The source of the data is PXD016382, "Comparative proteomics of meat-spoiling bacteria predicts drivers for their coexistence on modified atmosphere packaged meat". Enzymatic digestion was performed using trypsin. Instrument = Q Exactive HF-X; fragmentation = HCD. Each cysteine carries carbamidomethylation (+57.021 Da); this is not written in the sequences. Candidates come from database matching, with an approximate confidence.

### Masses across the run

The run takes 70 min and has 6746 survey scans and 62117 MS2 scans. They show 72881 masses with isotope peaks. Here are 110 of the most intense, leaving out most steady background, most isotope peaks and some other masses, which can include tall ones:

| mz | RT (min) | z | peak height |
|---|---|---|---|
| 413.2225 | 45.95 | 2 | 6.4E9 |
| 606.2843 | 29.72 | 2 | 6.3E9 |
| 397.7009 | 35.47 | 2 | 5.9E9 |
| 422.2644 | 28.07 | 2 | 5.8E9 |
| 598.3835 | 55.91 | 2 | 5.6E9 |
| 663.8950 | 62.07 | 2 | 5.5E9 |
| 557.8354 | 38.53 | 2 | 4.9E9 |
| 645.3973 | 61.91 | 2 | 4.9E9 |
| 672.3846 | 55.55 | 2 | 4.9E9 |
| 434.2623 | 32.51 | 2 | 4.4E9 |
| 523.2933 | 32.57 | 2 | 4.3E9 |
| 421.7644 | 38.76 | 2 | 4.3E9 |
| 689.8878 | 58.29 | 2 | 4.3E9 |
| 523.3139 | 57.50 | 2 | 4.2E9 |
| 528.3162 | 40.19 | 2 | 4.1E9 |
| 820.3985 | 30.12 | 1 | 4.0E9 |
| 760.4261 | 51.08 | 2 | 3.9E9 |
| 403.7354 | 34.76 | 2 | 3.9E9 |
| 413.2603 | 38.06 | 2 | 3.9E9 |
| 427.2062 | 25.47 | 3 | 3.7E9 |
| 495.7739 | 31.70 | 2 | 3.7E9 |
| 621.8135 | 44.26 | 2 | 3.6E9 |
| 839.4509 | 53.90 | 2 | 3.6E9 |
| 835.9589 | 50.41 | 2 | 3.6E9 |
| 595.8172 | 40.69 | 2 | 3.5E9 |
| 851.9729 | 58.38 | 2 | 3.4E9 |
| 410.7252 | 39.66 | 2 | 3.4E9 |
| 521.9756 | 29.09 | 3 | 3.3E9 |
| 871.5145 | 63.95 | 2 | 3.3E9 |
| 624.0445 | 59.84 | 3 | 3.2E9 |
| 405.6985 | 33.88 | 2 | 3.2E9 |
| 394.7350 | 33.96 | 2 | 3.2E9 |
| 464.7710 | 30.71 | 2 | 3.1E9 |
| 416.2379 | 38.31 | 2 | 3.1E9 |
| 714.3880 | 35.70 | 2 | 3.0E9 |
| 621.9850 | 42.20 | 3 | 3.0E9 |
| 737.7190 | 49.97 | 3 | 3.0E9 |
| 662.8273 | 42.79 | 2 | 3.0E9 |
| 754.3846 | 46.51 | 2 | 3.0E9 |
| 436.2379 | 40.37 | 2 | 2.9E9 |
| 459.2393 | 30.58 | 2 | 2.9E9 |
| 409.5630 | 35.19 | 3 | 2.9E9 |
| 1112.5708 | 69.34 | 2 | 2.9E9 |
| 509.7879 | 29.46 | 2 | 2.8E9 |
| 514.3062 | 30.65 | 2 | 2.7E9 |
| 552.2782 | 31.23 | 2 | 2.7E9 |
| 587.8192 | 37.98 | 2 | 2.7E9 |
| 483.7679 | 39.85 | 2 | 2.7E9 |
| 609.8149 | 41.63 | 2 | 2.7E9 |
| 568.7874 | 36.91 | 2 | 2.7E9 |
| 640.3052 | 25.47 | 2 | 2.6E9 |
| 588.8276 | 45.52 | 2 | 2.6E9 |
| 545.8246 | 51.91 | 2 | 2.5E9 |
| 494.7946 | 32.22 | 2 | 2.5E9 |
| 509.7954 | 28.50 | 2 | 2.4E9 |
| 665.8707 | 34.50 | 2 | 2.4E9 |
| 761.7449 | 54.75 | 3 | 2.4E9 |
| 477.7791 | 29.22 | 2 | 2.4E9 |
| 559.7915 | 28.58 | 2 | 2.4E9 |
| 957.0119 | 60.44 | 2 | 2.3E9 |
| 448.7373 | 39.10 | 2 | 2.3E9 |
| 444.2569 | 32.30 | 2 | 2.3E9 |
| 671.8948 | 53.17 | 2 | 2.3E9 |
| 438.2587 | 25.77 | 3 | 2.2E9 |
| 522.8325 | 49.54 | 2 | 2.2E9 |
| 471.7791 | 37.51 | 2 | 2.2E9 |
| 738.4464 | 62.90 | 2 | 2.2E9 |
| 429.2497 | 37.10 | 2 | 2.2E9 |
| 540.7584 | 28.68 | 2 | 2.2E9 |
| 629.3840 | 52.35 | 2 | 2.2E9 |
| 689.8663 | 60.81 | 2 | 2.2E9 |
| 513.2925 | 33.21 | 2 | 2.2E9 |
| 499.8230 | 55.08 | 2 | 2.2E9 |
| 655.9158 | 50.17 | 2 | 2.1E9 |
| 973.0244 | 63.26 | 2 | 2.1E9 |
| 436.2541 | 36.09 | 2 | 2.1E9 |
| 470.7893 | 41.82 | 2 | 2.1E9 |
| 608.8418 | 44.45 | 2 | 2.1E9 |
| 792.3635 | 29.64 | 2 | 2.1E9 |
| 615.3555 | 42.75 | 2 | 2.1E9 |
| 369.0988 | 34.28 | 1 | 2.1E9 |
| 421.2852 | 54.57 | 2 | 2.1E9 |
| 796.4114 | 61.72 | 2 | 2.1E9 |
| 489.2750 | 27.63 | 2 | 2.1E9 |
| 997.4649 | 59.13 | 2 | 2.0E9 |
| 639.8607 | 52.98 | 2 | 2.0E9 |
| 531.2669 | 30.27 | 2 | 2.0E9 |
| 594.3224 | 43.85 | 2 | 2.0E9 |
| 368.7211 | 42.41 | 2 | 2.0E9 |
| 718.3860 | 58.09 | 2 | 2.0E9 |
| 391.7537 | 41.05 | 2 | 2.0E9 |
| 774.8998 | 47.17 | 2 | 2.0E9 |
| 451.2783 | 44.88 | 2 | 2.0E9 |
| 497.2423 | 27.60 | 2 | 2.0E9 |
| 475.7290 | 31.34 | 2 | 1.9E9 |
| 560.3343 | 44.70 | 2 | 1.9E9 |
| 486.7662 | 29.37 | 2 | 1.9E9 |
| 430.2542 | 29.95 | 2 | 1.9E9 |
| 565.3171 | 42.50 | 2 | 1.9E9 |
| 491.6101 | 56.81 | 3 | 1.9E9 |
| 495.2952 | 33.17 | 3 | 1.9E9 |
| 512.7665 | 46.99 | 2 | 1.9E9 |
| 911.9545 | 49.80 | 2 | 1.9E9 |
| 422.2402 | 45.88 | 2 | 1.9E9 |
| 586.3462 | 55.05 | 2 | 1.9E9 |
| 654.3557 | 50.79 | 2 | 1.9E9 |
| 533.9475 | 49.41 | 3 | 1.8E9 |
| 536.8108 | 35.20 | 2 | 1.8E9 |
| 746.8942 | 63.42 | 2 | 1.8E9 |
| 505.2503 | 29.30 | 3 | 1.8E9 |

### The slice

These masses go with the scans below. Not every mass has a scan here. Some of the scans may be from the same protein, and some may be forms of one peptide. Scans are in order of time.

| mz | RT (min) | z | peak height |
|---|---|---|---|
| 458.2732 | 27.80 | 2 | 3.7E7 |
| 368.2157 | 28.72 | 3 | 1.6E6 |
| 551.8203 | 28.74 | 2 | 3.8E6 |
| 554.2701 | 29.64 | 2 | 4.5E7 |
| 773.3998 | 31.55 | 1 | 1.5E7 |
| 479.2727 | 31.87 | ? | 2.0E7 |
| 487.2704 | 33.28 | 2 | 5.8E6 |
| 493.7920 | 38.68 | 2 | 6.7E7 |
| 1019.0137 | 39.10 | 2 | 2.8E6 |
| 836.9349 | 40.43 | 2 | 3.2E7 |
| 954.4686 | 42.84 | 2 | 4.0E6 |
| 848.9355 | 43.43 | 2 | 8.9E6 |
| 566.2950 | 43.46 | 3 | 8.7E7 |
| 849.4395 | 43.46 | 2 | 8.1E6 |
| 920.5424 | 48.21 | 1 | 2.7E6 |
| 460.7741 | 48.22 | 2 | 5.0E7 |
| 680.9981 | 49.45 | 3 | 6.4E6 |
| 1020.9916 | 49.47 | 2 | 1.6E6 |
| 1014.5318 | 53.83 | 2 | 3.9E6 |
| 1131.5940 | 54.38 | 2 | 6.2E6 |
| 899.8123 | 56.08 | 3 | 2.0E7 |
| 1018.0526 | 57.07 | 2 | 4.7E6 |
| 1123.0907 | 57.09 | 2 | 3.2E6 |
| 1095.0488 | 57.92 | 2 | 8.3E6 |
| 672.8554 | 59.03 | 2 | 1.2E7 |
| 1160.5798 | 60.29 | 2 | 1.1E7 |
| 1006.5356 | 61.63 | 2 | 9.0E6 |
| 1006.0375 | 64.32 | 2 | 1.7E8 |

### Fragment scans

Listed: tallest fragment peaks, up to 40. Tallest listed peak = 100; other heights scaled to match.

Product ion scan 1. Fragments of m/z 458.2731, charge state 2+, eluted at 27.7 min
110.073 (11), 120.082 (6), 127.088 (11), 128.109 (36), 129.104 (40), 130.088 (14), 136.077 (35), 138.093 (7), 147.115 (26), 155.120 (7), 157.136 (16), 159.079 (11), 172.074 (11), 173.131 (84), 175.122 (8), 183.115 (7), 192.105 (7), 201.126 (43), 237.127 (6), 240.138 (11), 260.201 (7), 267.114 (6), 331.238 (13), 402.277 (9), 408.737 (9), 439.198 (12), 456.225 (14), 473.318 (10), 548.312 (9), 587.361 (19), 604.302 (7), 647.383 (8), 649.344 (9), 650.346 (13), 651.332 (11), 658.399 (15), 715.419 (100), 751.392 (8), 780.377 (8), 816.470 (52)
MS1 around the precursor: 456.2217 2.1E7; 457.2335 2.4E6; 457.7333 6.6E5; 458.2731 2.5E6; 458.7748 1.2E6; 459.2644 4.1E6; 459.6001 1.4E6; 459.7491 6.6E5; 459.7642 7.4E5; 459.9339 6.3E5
Peptide call: AAAGGGGKGIR picked at isotope +1
Certainty: 40%
Could also be: KENGNILK (15%); none of these (45%)
Ion assignments (top candidate): 175.122 is y1, 473.318 is y4, 587.361 is y6

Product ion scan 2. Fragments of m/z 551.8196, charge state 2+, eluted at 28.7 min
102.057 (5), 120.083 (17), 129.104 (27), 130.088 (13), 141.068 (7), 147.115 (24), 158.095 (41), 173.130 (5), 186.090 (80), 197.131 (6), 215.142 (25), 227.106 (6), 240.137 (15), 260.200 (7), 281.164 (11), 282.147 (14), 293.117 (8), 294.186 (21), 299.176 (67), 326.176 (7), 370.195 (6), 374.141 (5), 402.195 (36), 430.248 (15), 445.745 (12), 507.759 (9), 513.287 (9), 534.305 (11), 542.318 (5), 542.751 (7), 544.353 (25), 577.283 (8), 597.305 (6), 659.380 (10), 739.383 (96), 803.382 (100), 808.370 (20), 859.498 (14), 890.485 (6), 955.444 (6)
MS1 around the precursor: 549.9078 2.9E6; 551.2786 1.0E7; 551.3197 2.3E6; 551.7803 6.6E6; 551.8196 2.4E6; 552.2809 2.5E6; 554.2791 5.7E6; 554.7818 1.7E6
Peptide call: EITVDPATKK picked at isotope +1
Certainty: 85%
Could also be: none of these (15%)
Ion assignments: 147.115 is y1, 544.353 is y5, 659.380 is y6, 859.498 is y8, 430.248 is y8++, 129.104 is y1-H2O, 130.088 is y1-NH3, 326.176 is b3-H2O, 102.057 is a1, 215.142 is a2, 542.318 is precursor-H2O++

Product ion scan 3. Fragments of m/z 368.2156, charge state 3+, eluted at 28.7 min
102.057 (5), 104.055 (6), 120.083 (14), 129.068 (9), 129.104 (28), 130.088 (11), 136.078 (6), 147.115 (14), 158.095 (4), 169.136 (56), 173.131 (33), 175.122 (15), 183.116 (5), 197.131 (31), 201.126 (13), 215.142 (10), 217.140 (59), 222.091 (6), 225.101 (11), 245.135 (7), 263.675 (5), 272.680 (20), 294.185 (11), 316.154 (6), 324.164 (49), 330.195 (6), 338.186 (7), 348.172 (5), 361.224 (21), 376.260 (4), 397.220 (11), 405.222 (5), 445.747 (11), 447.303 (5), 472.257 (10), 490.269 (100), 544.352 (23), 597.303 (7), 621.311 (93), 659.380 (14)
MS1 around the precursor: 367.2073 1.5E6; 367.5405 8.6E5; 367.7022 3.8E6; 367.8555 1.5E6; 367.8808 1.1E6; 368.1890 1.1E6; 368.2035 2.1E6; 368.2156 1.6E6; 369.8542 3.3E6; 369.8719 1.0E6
Peptide call: EITVDPATKK picked at isotope +1
Certainty: 85%
Could also be: none of these (15%)
Ion assignments: 147.115 is y1, 376.260 is y3, 447.303 is y4, 544.352 is y5, 272.680 is y5++, 659.380 is y6, 330.195 is y6++, 129.104 is y1-H2O, 130.088 is y1-NH3, 263.675 is y5-H2O++, 102.057 is a1, 215.142 is a2

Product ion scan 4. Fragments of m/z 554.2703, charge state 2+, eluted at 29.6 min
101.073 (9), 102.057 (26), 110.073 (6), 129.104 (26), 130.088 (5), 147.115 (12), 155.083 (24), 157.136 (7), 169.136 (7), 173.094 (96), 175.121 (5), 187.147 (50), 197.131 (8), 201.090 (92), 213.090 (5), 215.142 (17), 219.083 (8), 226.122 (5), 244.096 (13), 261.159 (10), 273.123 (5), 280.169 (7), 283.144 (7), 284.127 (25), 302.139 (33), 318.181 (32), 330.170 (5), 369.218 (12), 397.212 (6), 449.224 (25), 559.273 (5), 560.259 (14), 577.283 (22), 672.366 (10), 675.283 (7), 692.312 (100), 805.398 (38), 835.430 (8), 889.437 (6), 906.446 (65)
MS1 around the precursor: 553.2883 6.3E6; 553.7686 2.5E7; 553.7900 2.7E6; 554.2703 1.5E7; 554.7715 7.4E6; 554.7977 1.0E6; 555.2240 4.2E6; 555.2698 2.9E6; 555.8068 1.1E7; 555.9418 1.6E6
Peptide call: AETIDQMGNK picked at isotope +1
Certainty: 99%
Ion assignments: 147.115 is y1, 261.159 is y2, 318.181 is y3, 449.224 is y4, 577.283 is y5, 692.312 is y6, 805.398 is y7, 906.446 is y8, 201.090 is b2, 302.139 is b3, 129.104 is y1-H2O, 130.088 is y1-NH3, 560.259 is y5-NH3, 675.283 is y6-NH3, 284.127 is b3-H2O, 397.212 is b4-H2O, 173.094 is a2, 187.147 is int. TI-CO, 197.131 is int. TI-H2O, 215.142 is int. TI, 244.096 is int. DQ, 330.170 is int. TID, 101.073 is imm Q, 102.057 is imm E

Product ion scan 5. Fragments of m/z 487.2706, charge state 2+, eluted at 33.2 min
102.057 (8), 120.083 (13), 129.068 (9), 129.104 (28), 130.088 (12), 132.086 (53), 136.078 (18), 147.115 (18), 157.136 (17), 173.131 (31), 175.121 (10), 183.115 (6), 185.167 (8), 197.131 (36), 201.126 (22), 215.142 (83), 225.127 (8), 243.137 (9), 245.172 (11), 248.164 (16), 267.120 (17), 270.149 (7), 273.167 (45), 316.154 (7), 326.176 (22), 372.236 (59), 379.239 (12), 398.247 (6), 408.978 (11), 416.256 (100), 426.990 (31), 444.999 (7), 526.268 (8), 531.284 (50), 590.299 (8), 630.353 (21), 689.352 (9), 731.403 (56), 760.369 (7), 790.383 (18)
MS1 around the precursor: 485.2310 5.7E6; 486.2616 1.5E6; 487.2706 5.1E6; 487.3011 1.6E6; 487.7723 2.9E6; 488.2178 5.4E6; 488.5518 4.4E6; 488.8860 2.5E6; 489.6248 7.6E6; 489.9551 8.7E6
Peptide call: EITVDPATK
Certainty: 99%
Ion assignments: 147.115 is y1, 248.164 is y2, 416.256 is y4, 531.284 is y5, 630.353 is y6, 731.403 is y7, 243.137 is b2, 129.104 is y1-H2O, 130.088 is y1-NH3, 398.247 is y4-H2O, 225.127 is b2-H2O, 326.176 is b3-H2O, 102.057 is a1, 215.142 is a2, 173.131 is int. TV-CO, 183.115 is int. TV-H2O, 201.126 is int. TV, 270.149 is int. PAT, 316.154 is int. TVD

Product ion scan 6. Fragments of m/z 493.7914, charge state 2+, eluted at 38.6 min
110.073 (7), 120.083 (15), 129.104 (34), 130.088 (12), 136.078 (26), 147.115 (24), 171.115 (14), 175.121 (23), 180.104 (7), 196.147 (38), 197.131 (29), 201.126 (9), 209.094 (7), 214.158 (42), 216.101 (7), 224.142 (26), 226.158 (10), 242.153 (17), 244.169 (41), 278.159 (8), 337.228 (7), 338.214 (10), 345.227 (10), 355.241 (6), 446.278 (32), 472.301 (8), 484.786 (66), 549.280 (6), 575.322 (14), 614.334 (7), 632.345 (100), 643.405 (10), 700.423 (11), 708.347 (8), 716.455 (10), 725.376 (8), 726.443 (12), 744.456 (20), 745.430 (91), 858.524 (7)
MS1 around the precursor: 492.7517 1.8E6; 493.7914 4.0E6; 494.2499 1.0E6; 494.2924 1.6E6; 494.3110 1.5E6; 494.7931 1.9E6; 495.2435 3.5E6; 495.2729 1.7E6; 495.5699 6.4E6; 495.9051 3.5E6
Peptide call: QLLGETAVR
Certainty: 65%
Could also be: QILGETAVR (30%)
Ion assignments (top candidate): 175.121 is y1, 345.227 is y3, 446.278 is y4, 575.322 is y5, 632.345 is y6, 745.430 is y7, 858.524 is y8, 242.153 is b2, 355.241 is b3, 614.334 is y6-H2O, 224.142 is b2-H2O, 337.228 is b3-H2O, 338.214 is b3-NH3, 214.158 is a2, 484.786 is precursor-H2O++, 171.115 is int. LG

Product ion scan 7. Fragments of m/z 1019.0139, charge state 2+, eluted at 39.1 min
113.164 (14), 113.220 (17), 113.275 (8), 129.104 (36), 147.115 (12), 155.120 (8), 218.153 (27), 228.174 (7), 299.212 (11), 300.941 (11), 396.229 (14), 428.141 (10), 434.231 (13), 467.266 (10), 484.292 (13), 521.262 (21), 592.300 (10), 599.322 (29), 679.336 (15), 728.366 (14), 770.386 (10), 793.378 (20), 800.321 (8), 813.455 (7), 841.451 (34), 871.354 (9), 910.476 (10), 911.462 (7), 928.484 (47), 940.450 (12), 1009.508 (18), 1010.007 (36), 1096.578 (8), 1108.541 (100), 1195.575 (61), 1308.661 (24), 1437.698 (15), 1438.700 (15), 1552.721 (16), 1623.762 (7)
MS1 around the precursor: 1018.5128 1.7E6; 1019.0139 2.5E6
Peptide call: KVANADELSPAFNSASSEAK picked at isotope +1
Certainty: 99%
Ion assignments: 147.115 is y1, 218.153 is y2, 434.231 is y4, 521.262 is y5, 592.300 is y6, 679.336 is y7, 793.378 is y8, 940.450 is y9, 1108.541 is y11, 1195.575 is y12, 1308.661 is y13, 1437.698 is y14, 1552.721 is y15, 1623.762 is y16, 228.174 is b2, 299.212 is b3, 484.292 is b5, 599.322 is b6, 728.366 is b7, 841.451 is b8, 928.484 is b9, 1096.578 is b11, 129.104 is y1-H2O, 396.229 is b4-NH3, 467.266 is b5-NH3, 910.476 is b9-H2O, 911.462 is b9-NH3, 813.455 is a8, 1009.508 is precursor-H2O++, 1010.007 is precursor-NH3++, 1438.700 is y14 M+1

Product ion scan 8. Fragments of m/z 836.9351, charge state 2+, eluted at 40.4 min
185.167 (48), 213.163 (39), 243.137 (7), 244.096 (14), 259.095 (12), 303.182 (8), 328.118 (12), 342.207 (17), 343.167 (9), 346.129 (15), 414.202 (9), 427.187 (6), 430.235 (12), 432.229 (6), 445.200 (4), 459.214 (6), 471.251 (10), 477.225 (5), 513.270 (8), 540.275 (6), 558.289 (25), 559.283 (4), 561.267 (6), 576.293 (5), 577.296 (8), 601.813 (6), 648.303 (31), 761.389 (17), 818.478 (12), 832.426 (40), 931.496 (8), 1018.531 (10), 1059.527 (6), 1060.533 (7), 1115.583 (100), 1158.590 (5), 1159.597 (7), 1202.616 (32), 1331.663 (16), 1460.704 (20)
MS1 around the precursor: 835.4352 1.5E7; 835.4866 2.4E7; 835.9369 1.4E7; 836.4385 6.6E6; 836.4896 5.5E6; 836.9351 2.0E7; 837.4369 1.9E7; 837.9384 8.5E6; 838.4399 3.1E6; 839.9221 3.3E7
Peptide call: VIEESPSVAISEEQR
Certainty: 99%
Ion assignments: 303.182 is y2, 432.229 is y3, 561.267 is y4, 648.303 is y5, 761.389 is y6, 832.426 is y7, 931.496 is y8, 1018.531 is y9, 1115.583 is y10, 1202.616 is y11, 601.813 is y11++, 1331.663 is y12, 1460.704 is y13, 213.163 is b2, 342.207 is b3, 471.251 is b4, 558.289 is b5, 540.275 is b5-H2O, 185.167 is a2, 243.137 is int. IE, 259.095 is int. EE, 328.118 is int. EES-H2O, 346.129 is int. EES, 459.214 is int. IEES
Likely co-fragmented peptide: DQVAVVGQSGDLAPADK [z=2] - 244.096 is b2, 343.167 is b3, 414.202 is b4, 430.235 is y4, 513.270 is b5

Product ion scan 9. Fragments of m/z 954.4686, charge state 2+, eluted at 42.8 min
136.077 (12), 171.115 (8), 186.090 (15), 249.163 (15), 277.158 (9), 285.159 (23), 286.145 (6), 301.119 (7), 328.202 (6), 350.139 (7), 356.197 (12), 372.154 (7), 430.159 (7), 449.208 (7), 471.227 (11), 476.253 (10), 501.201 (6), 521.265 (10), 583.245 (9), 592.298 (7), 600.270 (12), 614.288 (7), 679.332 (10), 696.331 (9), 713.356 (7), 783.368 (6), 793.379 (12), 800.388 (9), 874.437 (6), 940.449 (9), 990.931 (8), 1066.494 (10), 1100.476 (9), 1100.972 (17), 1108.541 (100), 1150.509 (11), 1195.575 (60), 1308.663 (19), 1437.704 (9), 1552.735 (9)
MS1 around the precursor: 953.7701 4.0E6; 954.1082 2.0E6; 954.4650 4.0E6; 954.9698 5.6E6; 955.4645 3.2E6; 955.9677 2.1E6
Peptide call: VANADELSPAFNSASSEAK
Certainty: 99%
Ion assignments: 521.265 is y5, 592.298 is y6, 679.332 is y7, 793.379 is y8, 940.449 is y9, 1108.541 is y11, 1195.575 is y12, 1308.663 is y13, 1437.704 is y14, 1552.735 is y15, 171.115 is b2, 285.159 is b3, 356.197 is b4, 471.227 is b5, 600.270 is b6, 713.356 is b7, 800.388 is b8, 583.245 is b6-NH3, 696.331 is b7-NH3, 783.368 is b8-NH3, 328.202 is a4, 186.090 is int. AN, 301.119 is int. NAD, 372.154 is int. ANAD, 430.159 is int. NADE

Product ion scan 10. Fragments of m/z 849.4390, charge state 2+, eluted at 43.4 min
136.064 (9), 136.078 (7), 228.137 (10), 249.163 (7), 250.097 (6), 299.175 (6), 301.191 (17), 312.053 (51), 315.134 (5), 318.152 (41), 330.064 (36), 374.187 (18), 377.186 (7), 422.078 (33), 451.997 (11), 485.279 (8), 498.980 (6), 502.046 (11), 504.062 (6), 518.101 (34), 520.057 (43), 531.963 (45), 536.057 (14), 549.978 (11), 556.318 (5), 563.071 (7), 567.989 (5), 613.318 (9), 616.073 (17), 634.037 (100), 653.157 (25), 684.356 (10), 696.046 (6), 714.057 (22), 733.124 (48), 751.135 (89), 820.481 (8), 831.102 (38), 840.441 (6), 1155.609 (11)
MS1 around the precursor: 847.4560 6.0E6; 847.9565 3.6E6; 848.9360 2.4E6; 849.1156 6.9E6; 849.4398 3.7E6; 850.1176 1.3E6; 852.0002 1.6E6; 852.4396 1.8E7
Peptide call: INAENPAFHFAPSPGK picked at isotope +1
Certainty: 75%
Could also be: none of these (25%)
Ion assignments: 301.191 is y3, 485.279 is y5, 556.318 is y6, 840.441 is y8, 1155.609 is y11, 228.137 is b2, 299.175 is b3

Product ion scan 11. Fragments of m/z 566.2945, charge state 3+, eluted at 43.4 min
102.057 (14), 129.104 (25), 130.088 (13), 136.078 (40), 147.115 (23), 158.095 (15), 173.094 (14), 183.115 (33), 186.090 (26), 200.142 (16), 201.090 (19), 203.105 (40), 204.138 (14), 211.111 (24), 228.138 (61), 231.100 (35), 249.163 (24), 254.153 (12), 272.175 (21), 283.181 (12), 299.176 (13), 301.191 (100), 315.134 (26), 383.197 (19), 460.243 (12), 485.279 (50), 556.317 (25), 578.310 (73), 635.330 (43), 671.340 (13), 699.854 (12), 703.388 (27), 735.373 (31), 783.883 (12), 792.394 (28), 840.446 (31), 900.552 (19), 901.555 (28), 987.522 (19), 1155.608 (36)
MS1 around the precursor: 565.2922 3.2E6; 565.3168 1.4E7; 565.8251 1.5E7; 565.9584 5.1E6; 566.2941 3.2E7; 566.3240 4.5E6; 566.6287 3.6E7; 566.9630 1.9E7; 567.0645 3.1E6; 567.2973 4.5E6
Peptide call: INAENPAFHFAPSPGK
Certainty: 99%
Ion assignments: 147.115 is y1, 204.138 is y2, 301.191 is y3, 485.279 is y5, 556.317 is y6, 703.388 is y7, 840.446 is y8, 987.522 is y9, 1155.608 is y11, 578.310 is y11++, 635.330 is y12++, 699.854 is y13++, 735.373 is y14++, 792.394 is y15++, 228.138 is b2, 299.176 is b3, 129.104 is y1-H2O, 130.088 is y1-NH3, 283.181 is y3-H2O, 783.883 is y15-NH3++, 211.111 is b2-NH3, 200.142 is a2, 158.095 is int. NA-CO, 173.094 is int. AE-CO, 186.090 is int. NA, 201.090 is int. AE, 315.134 is int. NAE, 671.340 is int. PAFHFA, 102.057 is imm E

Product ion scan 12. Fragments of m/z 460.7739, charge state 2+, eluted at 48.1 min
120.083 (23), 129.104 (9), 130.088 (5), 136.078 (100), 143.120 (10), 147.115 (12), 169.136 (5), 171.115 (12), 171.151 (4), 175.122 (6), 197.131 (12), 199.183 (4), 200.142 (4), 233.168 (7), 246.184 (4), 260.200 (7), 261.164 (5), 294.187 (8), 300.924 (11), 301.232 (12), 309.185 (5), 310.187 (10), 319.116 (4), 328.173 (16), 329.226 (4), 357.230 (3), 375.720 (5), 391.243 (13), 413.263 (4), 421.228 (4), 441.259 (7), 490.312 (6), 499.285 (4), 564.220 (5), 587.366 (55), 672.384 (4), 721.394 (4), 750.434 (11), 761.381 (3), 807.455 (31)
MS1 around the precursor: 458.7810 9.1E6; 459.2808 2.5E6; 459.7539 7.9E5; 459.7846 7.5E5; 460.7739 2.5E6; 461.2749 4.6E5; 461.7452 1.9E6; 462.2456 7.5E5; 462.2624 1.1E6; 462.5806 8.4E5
Peptide call: LGYPVMLK
Certainty: 99%
Ion assignments: 147.115 is y1, 260.200 is y2, 391.243 is y3, 490.312 is y4, 587.366 is y5, 294.187 is y5++, 750.434 is y6, 375.720 is y6++, 807.455 is y7, 171.115 is b2, 129.104 is y1-H2O, 130.088 is y1-NH3, 143.120 is a2, 169.136 is int. PV-CO, 197.131 is int. PV, 328.173 is int. PVM, 441.259 is int. PVML, 136.078 is imm Y

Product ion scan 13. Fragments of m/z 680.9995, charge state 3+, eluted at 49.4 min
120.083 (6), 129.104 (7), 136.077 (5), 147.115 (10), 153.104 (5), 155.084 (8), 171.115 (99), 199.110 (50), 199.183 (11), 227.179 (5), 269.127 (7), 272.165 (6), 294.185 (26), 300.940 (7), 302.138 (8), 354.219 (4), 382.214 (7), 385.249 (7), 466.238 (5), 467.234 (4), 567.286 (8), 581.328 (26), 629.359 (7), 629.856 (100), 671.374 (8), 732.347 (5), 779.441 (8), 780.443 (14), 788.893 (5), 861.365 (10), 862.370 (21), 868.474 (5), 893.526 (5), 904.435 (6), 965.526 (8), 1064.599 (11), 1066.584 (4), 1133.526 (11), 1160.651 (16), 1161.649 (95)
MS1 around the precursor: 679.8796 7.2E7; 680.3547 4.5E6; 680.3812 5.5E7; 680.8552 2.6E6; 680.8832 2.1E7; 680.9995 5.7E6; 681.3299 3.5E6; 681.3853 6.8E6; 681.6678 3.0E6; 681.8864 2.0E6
Peptide call: SDVYLEDTTLFQHTESR
Certainty: 90%
Ion assignments: 904.435 is y7, 732.347 is y12++, 788.893 is y13++, 302.138 is b3, 120.083 is imm F, 136.077 is imm Y

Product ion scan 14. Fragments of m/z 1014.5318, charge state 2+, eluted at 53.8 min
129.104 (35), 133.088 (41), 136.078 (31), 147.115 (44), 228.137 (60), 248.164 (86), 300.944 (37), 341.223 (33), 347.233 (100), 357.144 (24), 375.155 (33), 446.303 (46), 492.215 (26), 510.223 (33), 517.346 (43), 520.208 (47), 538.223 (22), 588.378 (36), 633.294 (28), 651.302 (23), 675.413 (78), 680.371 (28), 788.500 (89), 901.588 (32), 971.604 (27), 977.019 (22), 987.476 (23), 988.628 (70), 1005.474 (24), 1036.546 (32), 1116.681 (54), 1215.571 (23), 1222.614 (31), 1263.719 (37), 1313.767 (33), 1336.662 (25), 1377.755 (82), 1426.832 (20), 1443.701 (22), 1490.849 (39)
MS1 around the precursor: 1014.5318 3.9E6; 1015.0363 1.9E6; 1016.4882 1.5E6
Peptide call: ATDSYLNM(+15.99)QSILSAAVVTK
Certainty: 99%
Ion assignments: 147.115 is y1, 248.164 is y2, 347.233 is y3, 446.303 is y4, 517.346 is y5, 588.378 is y6, 675.413 is y7, 788.500 is y8, 901.588 is y9, 988.628 is y10, 1116.681 is y11, 1263.719 is y12, 1377.755 is y13, 1490.849 is y14, 375.155 is b4, 538.223 is b5, 651.302 is b6, 129.104 is y1-H2O, 971.604 is y10-NH3, 1313.767 is y13-CH4SO, 680.371 is y13-H2O++, 357.144 is b4-H2O, 520.208 is b5-H2O, 633.294 is b6-H2O, 510.223 is a5, 228.137 is int. LN, 341.223 is int. AAVV, 136.078 is imm Y

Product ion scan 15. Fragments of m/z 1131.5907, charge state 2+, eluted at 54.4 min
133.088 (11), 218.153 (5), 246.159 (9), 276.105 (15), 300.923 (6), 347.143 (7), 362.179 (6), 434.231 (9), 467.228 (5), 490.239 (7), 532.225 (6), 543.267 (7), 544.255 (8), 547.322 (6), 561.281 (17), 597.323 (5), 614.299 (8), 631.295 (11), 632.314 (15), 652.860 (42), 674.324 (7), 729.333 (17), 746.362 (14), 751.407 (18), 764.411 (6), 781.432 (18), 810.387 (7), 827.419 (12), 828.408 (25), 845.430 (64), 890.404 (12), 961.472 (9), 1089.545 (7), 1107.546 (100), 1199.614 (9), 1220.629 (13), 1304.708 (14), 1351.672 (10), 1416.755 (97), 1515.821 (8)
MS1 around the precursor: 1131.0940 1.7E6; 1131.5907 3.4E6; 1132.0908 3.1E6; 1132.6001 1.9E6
Peptide call: TLM(+15.99)QAANVPVIPGSDGFITDAK picked at isotope +1
Certainty: 99%
Ion assignments: 218.153 is y2, 434.231 is y4, 751.407 is y7, 1107.546 is y11, 1220.629 is y12, 1416.755 is y14, 1515.821 is y15, 362.179 is b3, 490.239 is b4, 561.281 is b5, 632.314 is b6, 746.362 is b7, 845.430 is b8, 1089.545 is y11-H2O, 543.267 is b5-H2O, 544.255 is b5-NH3, 614.299 is b6-H2O, 729.333 is b7-NH3, 781.432 is b8-CH4SO, 827.419 is b8-H2O, 828.408 is b8-NH3, 276.105 is int. M(+15.99)Q, 347.143 is int. M(+15.99)QA

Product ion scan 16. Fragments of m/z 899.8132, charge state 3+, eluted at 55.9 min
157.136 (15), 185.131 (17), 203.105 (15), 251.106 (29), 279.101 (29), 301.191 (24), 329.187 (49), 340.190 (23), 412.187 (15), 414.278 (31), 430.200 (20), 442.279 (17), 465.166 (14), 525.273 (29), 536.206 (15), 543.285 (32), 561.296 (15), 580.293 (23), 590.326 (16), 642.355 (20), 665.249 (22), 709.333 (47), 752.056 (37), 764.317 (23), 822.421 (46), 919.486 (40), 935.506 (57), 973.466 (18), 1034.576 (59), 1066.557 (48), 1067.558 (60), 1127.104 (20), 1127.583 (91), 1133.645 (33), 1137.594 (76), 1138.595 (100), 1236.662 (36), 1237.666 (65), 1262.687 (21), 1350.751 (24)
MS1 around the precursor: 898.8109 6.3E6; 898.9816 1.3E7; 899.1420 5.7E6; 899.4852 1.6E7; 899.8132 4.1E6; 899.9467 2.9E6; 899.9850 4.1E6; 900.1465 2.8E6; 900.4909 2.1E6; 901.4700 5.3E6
Peptide call: IASGLPLEIQQEEVTITGHTIECR picked at isotope +3
Certainty: 35%
Could also be: none of these (65%)
Ion assignments: 973.466 is y8, 185.131 is b2, 329.187 is b4, 1262.687 is b12-NH3, 157.136 is a2

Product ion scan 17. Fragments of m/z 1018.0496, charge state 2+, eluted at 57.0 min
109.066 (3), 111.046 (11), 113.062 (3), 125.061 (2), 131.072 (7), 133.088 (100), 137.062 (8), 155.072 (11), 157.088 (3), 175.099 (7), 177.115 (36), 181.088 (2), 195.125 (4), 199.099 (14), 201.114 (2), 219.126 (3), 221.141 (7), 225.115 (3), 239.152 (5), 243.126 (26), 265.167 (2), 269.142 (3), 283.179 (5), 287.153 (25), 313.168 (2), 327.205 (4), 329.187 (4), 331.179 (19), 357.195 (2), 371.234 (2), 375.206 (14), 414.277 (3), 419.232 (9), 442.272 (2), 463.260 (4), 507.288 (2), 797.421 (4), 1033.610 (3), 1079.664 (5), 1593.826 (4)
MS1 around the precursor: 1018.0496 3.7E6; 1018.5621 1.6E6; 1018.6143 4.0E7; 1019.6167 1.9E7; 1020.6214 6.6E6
Peptide call: unknown

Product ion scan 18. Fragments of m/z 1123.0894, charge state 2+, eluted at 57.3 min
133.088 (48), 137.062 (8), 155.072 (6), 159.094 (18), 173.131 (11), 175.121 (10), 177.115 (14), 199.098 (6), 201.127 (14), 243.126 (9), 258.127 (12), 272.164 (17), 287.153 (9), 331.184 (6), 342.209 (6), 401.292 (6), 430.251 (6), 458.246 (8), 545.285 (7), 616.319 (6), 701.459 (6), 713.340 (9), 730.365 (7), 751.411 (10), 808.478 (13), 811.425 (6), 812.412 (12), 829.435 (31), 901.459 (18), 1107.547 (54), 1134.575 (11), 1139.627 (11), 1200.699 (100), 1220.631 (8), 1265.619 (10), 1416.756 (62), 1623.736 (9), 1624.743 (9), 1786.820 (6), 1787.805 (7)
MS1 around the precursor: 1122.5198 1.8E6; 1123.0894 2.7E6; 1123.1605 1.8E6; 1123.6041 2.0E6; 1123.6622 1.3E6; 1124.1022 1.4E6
Peptide call: TLMQAANVPVIPGSDGFITDAK
Certainty: 90%
Ion assignments: 751.411 is y7, 1107.547 is y11, 1220.631 is y12, 1416.756 is y14, 545.285 is b5, 616.319 is b6, 730.365 is b7, 829.435 is b8, 201.127 is y2-NH3, 713.340 is b7-NH3, 811.425 is b8-H2O, 812.412 is b8-NH3

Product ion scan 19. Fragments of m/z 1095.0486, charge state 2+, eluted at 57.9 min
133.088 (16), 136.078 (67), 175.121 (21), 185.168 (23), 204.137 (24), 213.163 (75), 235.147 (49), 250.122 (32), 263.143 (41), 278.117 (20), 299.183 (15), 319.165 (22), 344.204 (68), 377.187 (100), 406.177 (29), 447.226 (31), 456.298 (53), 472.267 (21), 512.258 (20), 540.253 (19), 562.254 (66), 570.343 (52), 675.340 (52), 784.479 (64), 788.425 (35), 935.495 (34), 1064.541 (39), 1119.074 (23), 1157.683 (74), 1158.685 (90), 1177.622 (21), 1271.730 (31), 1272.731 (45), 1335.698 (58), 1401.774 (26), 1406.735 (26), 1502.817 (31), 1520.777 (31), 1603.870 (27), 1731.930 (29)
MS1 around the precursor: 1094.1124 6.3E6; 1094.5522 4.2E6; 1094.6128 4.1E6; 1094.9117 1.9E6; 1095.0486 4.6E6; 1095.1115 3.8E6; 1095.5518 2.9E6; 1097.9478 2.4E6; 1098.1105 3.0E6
Peptide call: YVNYQNAGTIEFLLDQDGK picked at isotope +1
Certainty: 99%
Ion assignments: 204.137 is y2, 319.165 is y3, 447.226 is y4, 562.254 is y5, 675.340 is y6, 788.425 is y7, 935.495 is y8, 1064.541 is y9, 1177.622 is y10, 1335.698 is y12, 1406.735 is y13, 1520.777 is y14, 263.143 is b2, 377.187 is b3, 540.253 is b4, 235.147 is a2, 512.258 is a4, 250.122 is int. NY-CO, 278.117 is int. NY, 406.177 is int. NYQ, 136.078 is imm Y

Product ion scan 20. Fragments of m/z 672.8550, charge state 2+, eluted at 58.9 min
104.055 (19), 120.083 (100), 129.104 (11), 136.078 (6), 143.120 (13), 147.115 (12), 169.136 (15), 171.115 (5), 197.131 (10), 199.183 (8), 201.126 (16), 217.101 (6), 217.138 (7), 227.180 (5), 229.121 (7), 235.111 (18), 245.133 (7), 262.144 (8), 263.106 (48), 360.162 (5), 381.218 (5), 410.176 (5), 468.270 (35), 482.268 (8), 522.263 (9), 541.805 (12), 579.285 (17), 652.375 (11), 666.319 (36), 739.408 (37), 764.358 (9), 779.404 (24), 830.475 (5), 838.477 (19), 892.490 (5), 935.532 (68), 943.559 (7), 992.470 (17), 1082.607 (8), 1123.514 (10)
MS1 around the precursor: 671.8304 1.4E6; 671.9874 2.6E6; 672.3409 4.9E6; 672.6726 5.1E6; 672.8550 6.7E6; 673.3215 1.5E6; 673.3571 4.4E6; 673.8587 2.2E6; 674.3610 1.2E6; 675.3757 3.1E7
Peptide call: FDFPVSGLTSFK
Certainty: 99%
Ion assignments: 147.115 is y1, 381.218 is y3, 482.268 is y4, 652.375 is y6, 739.408 is y7, 838.477 is y8, 935.532 is y9, 468.270 is y9++, 1082.607 is y10, 541.805 is y10++, 263.106 is b2, 410.176 is b3, 129.104 is y1-H2O, 235.111 is a2, 143.120 is int. GL-CO, 169.136 is int. PV-CO, 171.115 is int. GL, 197.131 is int. PV, 217.138 is int. FP-CO, 245.133 is int. FP, 360.162 is int. DFP, 120.083 is imm F
Likely co-fragmented peptide: DLDKYELDMLLSGPYDK [z=3] - 229.121 is b2, 262.144 is y2, 522.263 is y4, 579.285 is y5, 666.319 is y6, 764.358 is b6, 779.404 is y7, 892.490 is y8, 992.470 is b8, 1123.514 is b9

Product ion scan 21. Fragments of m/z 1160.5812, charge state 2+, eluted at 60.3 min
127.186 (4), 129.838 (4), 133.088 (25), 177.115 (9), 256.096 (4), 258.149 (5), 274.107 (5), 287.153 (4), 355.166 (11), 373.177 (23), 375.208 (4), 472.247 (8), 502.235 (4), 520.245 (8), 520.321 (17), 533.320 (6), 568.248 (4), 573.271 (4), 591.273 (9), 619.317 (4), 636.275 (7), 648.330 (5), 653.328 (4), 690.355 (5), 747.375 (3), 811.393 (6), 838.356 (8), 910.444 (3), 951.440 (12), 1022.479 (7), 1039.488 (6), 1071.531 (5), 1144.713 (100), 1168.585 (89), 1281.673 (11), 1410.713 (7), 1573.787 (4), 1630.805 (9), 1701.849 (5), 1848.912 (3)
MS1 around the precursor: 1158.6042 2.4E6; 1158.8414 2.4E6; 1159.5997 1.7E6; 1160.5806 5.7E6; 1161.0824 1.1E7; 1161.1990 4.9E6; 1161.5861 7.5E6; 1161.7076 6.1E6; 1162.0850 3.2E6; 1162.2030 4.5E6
Peptide call: VDSAVFAGYEIPPYYDAMIAK
Certainty: 99%
Ion assignments: 533.320 is y5, 1071.531 is y9, 1168.585 is y10, 1281.673 is y11, 1410.713 is y12, 1573.787 is y13, 1630.805 is y14, 1701.849 is y15, 1848.912 is y16, 373.177 is b4, 472.247 is b5, 619.317 is b6, 690.355 is b7, 747.375 is b8, 910.444 is b9, 1039.488 is b10, 355.166 is b4-H2O, 256.096 is int. DSA-H2O, 258.149 is int. SAV, 274.107 is int. DSA, 375.208 is int. VFAG, 636.275 is int. PPYYD

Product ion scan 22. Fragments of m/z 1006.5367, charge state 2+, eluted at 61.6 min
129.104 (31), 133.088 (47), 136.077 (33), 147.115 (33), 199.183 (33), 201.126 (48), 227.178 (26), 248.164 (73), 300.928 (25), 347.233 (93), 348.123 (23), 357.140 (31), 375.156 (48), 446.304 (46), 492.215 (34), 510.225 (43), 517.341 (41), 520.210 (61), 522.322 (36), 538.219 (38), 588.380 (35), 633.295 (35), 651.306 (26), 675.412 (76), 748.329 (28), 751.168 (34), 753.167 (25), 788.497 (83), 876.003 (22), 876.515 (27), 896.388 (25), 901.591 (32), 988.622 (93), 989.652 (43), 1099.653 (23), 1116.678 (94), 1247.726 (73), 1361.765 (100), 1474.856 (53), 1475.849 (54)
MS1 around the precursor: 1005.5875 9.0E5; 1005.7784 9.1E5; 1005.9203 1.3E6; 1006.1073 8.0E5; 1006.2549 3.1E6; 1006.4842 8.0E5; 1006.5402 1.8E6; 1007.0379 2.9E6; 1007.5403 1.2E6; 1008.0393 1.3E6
Against scan 14, the neutral mass is about 15.99 Da lighter. Shared peaks include that scan's y4, y5, y6, y7, y8, y9, y10 and y11. Shifted by that mass: that scan's y12 to 1247.726, y13 to 1361.765, y14 to 1474.856.
Peptide call: ATDSYLNMQSILSAAVVTK
Certainty: 99%
Ion assignments: 147.115 is y1, 248.164 is y2, 347.233 is y3, 446.304 is y4, 517.341 is y5, 588.380 is y6, 675.412 is y7, 788.497 is y8, 901.591 is y9, 988.622 is y10, 1116.678 is y11, 1247.726 is y12, 1361.765 is y13, 1474.856 is y14, 375.156 is b4, 538.219 is b5, 651.306 is b6, 896.388 is b8, 129.104 is y1-H2O, 1099.653 is y11-NH3, 520.210 is b5-H2O, 633.295 is b6-H2O, 748.329 is b7-NH3, 510.225 is a5, 199.183 is int. IL-CO, 201.126 is int. SI, 227.178 is int. IL, 136.077 is imm Y, 1475.849 is y14 M+1

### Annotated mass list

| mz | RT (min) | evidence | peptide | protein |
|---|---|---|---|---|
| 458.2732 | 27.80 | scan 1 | AAAGGGGKGIR picked at isotope +1 (only a guess) | accC, if the peptide is right |
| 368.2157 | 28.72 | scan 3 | EITVDPATKK picked at isotope +1 | treR |
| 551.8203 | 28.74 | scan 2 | EITVDPATKK picked at isotope +1 | treR |
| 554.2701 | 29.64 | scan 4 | AETIDQMGNK picked at isotope +1 | accC |
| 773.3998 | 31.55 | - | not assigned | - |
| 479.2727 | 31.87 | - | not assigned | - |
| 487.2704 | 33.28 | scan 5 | EITVDPATK | treR |
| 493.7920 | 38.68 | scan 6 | QLLGETAVR (I or L uncertain) | accC |
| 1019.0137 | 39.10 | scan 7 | KVANADELSPAFNSASSEAK picked at isotope +1 | accC |
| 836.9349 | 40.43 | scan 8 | VIEESPSVAISEEQR | accC |
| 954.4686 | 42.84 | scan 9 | VANADELSPAFNSASSEAK | accC |
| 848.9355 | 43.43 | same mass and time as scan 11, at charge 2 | INAENPAFHFAPSPGK | accC |
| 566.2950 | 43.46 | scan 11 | INAENPAFHFAPSPGK | accC |
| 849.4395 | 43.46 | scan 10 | INAENPAFHFAPSPGK picked at isotope +1 (uncertain) | accC, if the peptide is right |
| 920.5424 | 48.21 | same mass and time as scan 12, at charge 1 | LGYPVMLK | accC |
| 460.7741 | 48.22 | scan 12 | LGYPVMLK | accC |
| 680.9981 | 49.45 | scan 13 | SDVYLEDTTLFQHTESR | treR |
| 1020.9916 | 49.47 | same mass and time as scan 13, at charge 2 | SDVYLEDTTLFQHTESR | treR |
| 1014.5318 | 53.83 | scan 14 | ATDSYLNM(+15.99)QSILSAAVVTK | accC |
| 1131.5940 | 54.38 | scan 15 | TLM(+15.99)QAANVPVIPGSDGFITDAK picked at isotope +1 | a variant or close relative of accC |
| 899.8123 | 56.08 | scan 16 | IASGLPLEIQQEEVTITGHTIECR picked at isotope +3 (only a guess) | accC, if the peptide is right |
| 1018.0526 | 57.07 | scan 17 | not assigned | - |
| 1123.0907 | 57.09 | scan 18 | TLMQAANVPVIPGSDGFITDAK | a variant or close relative of accC |
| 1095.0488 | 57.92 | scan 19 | YVNYQNAGTIEFLLDQDGK picked at isotope +1 | accC |
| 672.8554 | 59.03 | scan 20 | FDFPVSGLTSFK | treR |
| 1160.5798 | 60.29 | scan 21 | VDSAVFAGYEIPPYYDAMIAK | accC |
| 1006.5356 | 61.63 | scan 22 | ATDSYLNMQSILSAAVVTK | accC |
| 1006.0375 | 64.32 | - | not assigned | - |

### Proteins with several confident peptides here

- Scans 2, 3, 5, 13 and 20: 4 peptides of Trehalose operon repressor (treR, A0A4R9CMS8). These scans cover residues 72-83, 177-186 and 204-220 of its 238 residues.
- Scans 4, 6, 7, 8, 9, 11, 12, 14, 15, 18, 19, 21 and 22: 11 peptides of Biotin carboxylase (accC, A0A7Z8D067) or of its close relatives. Scans 1, 10 and 16 may belong here too.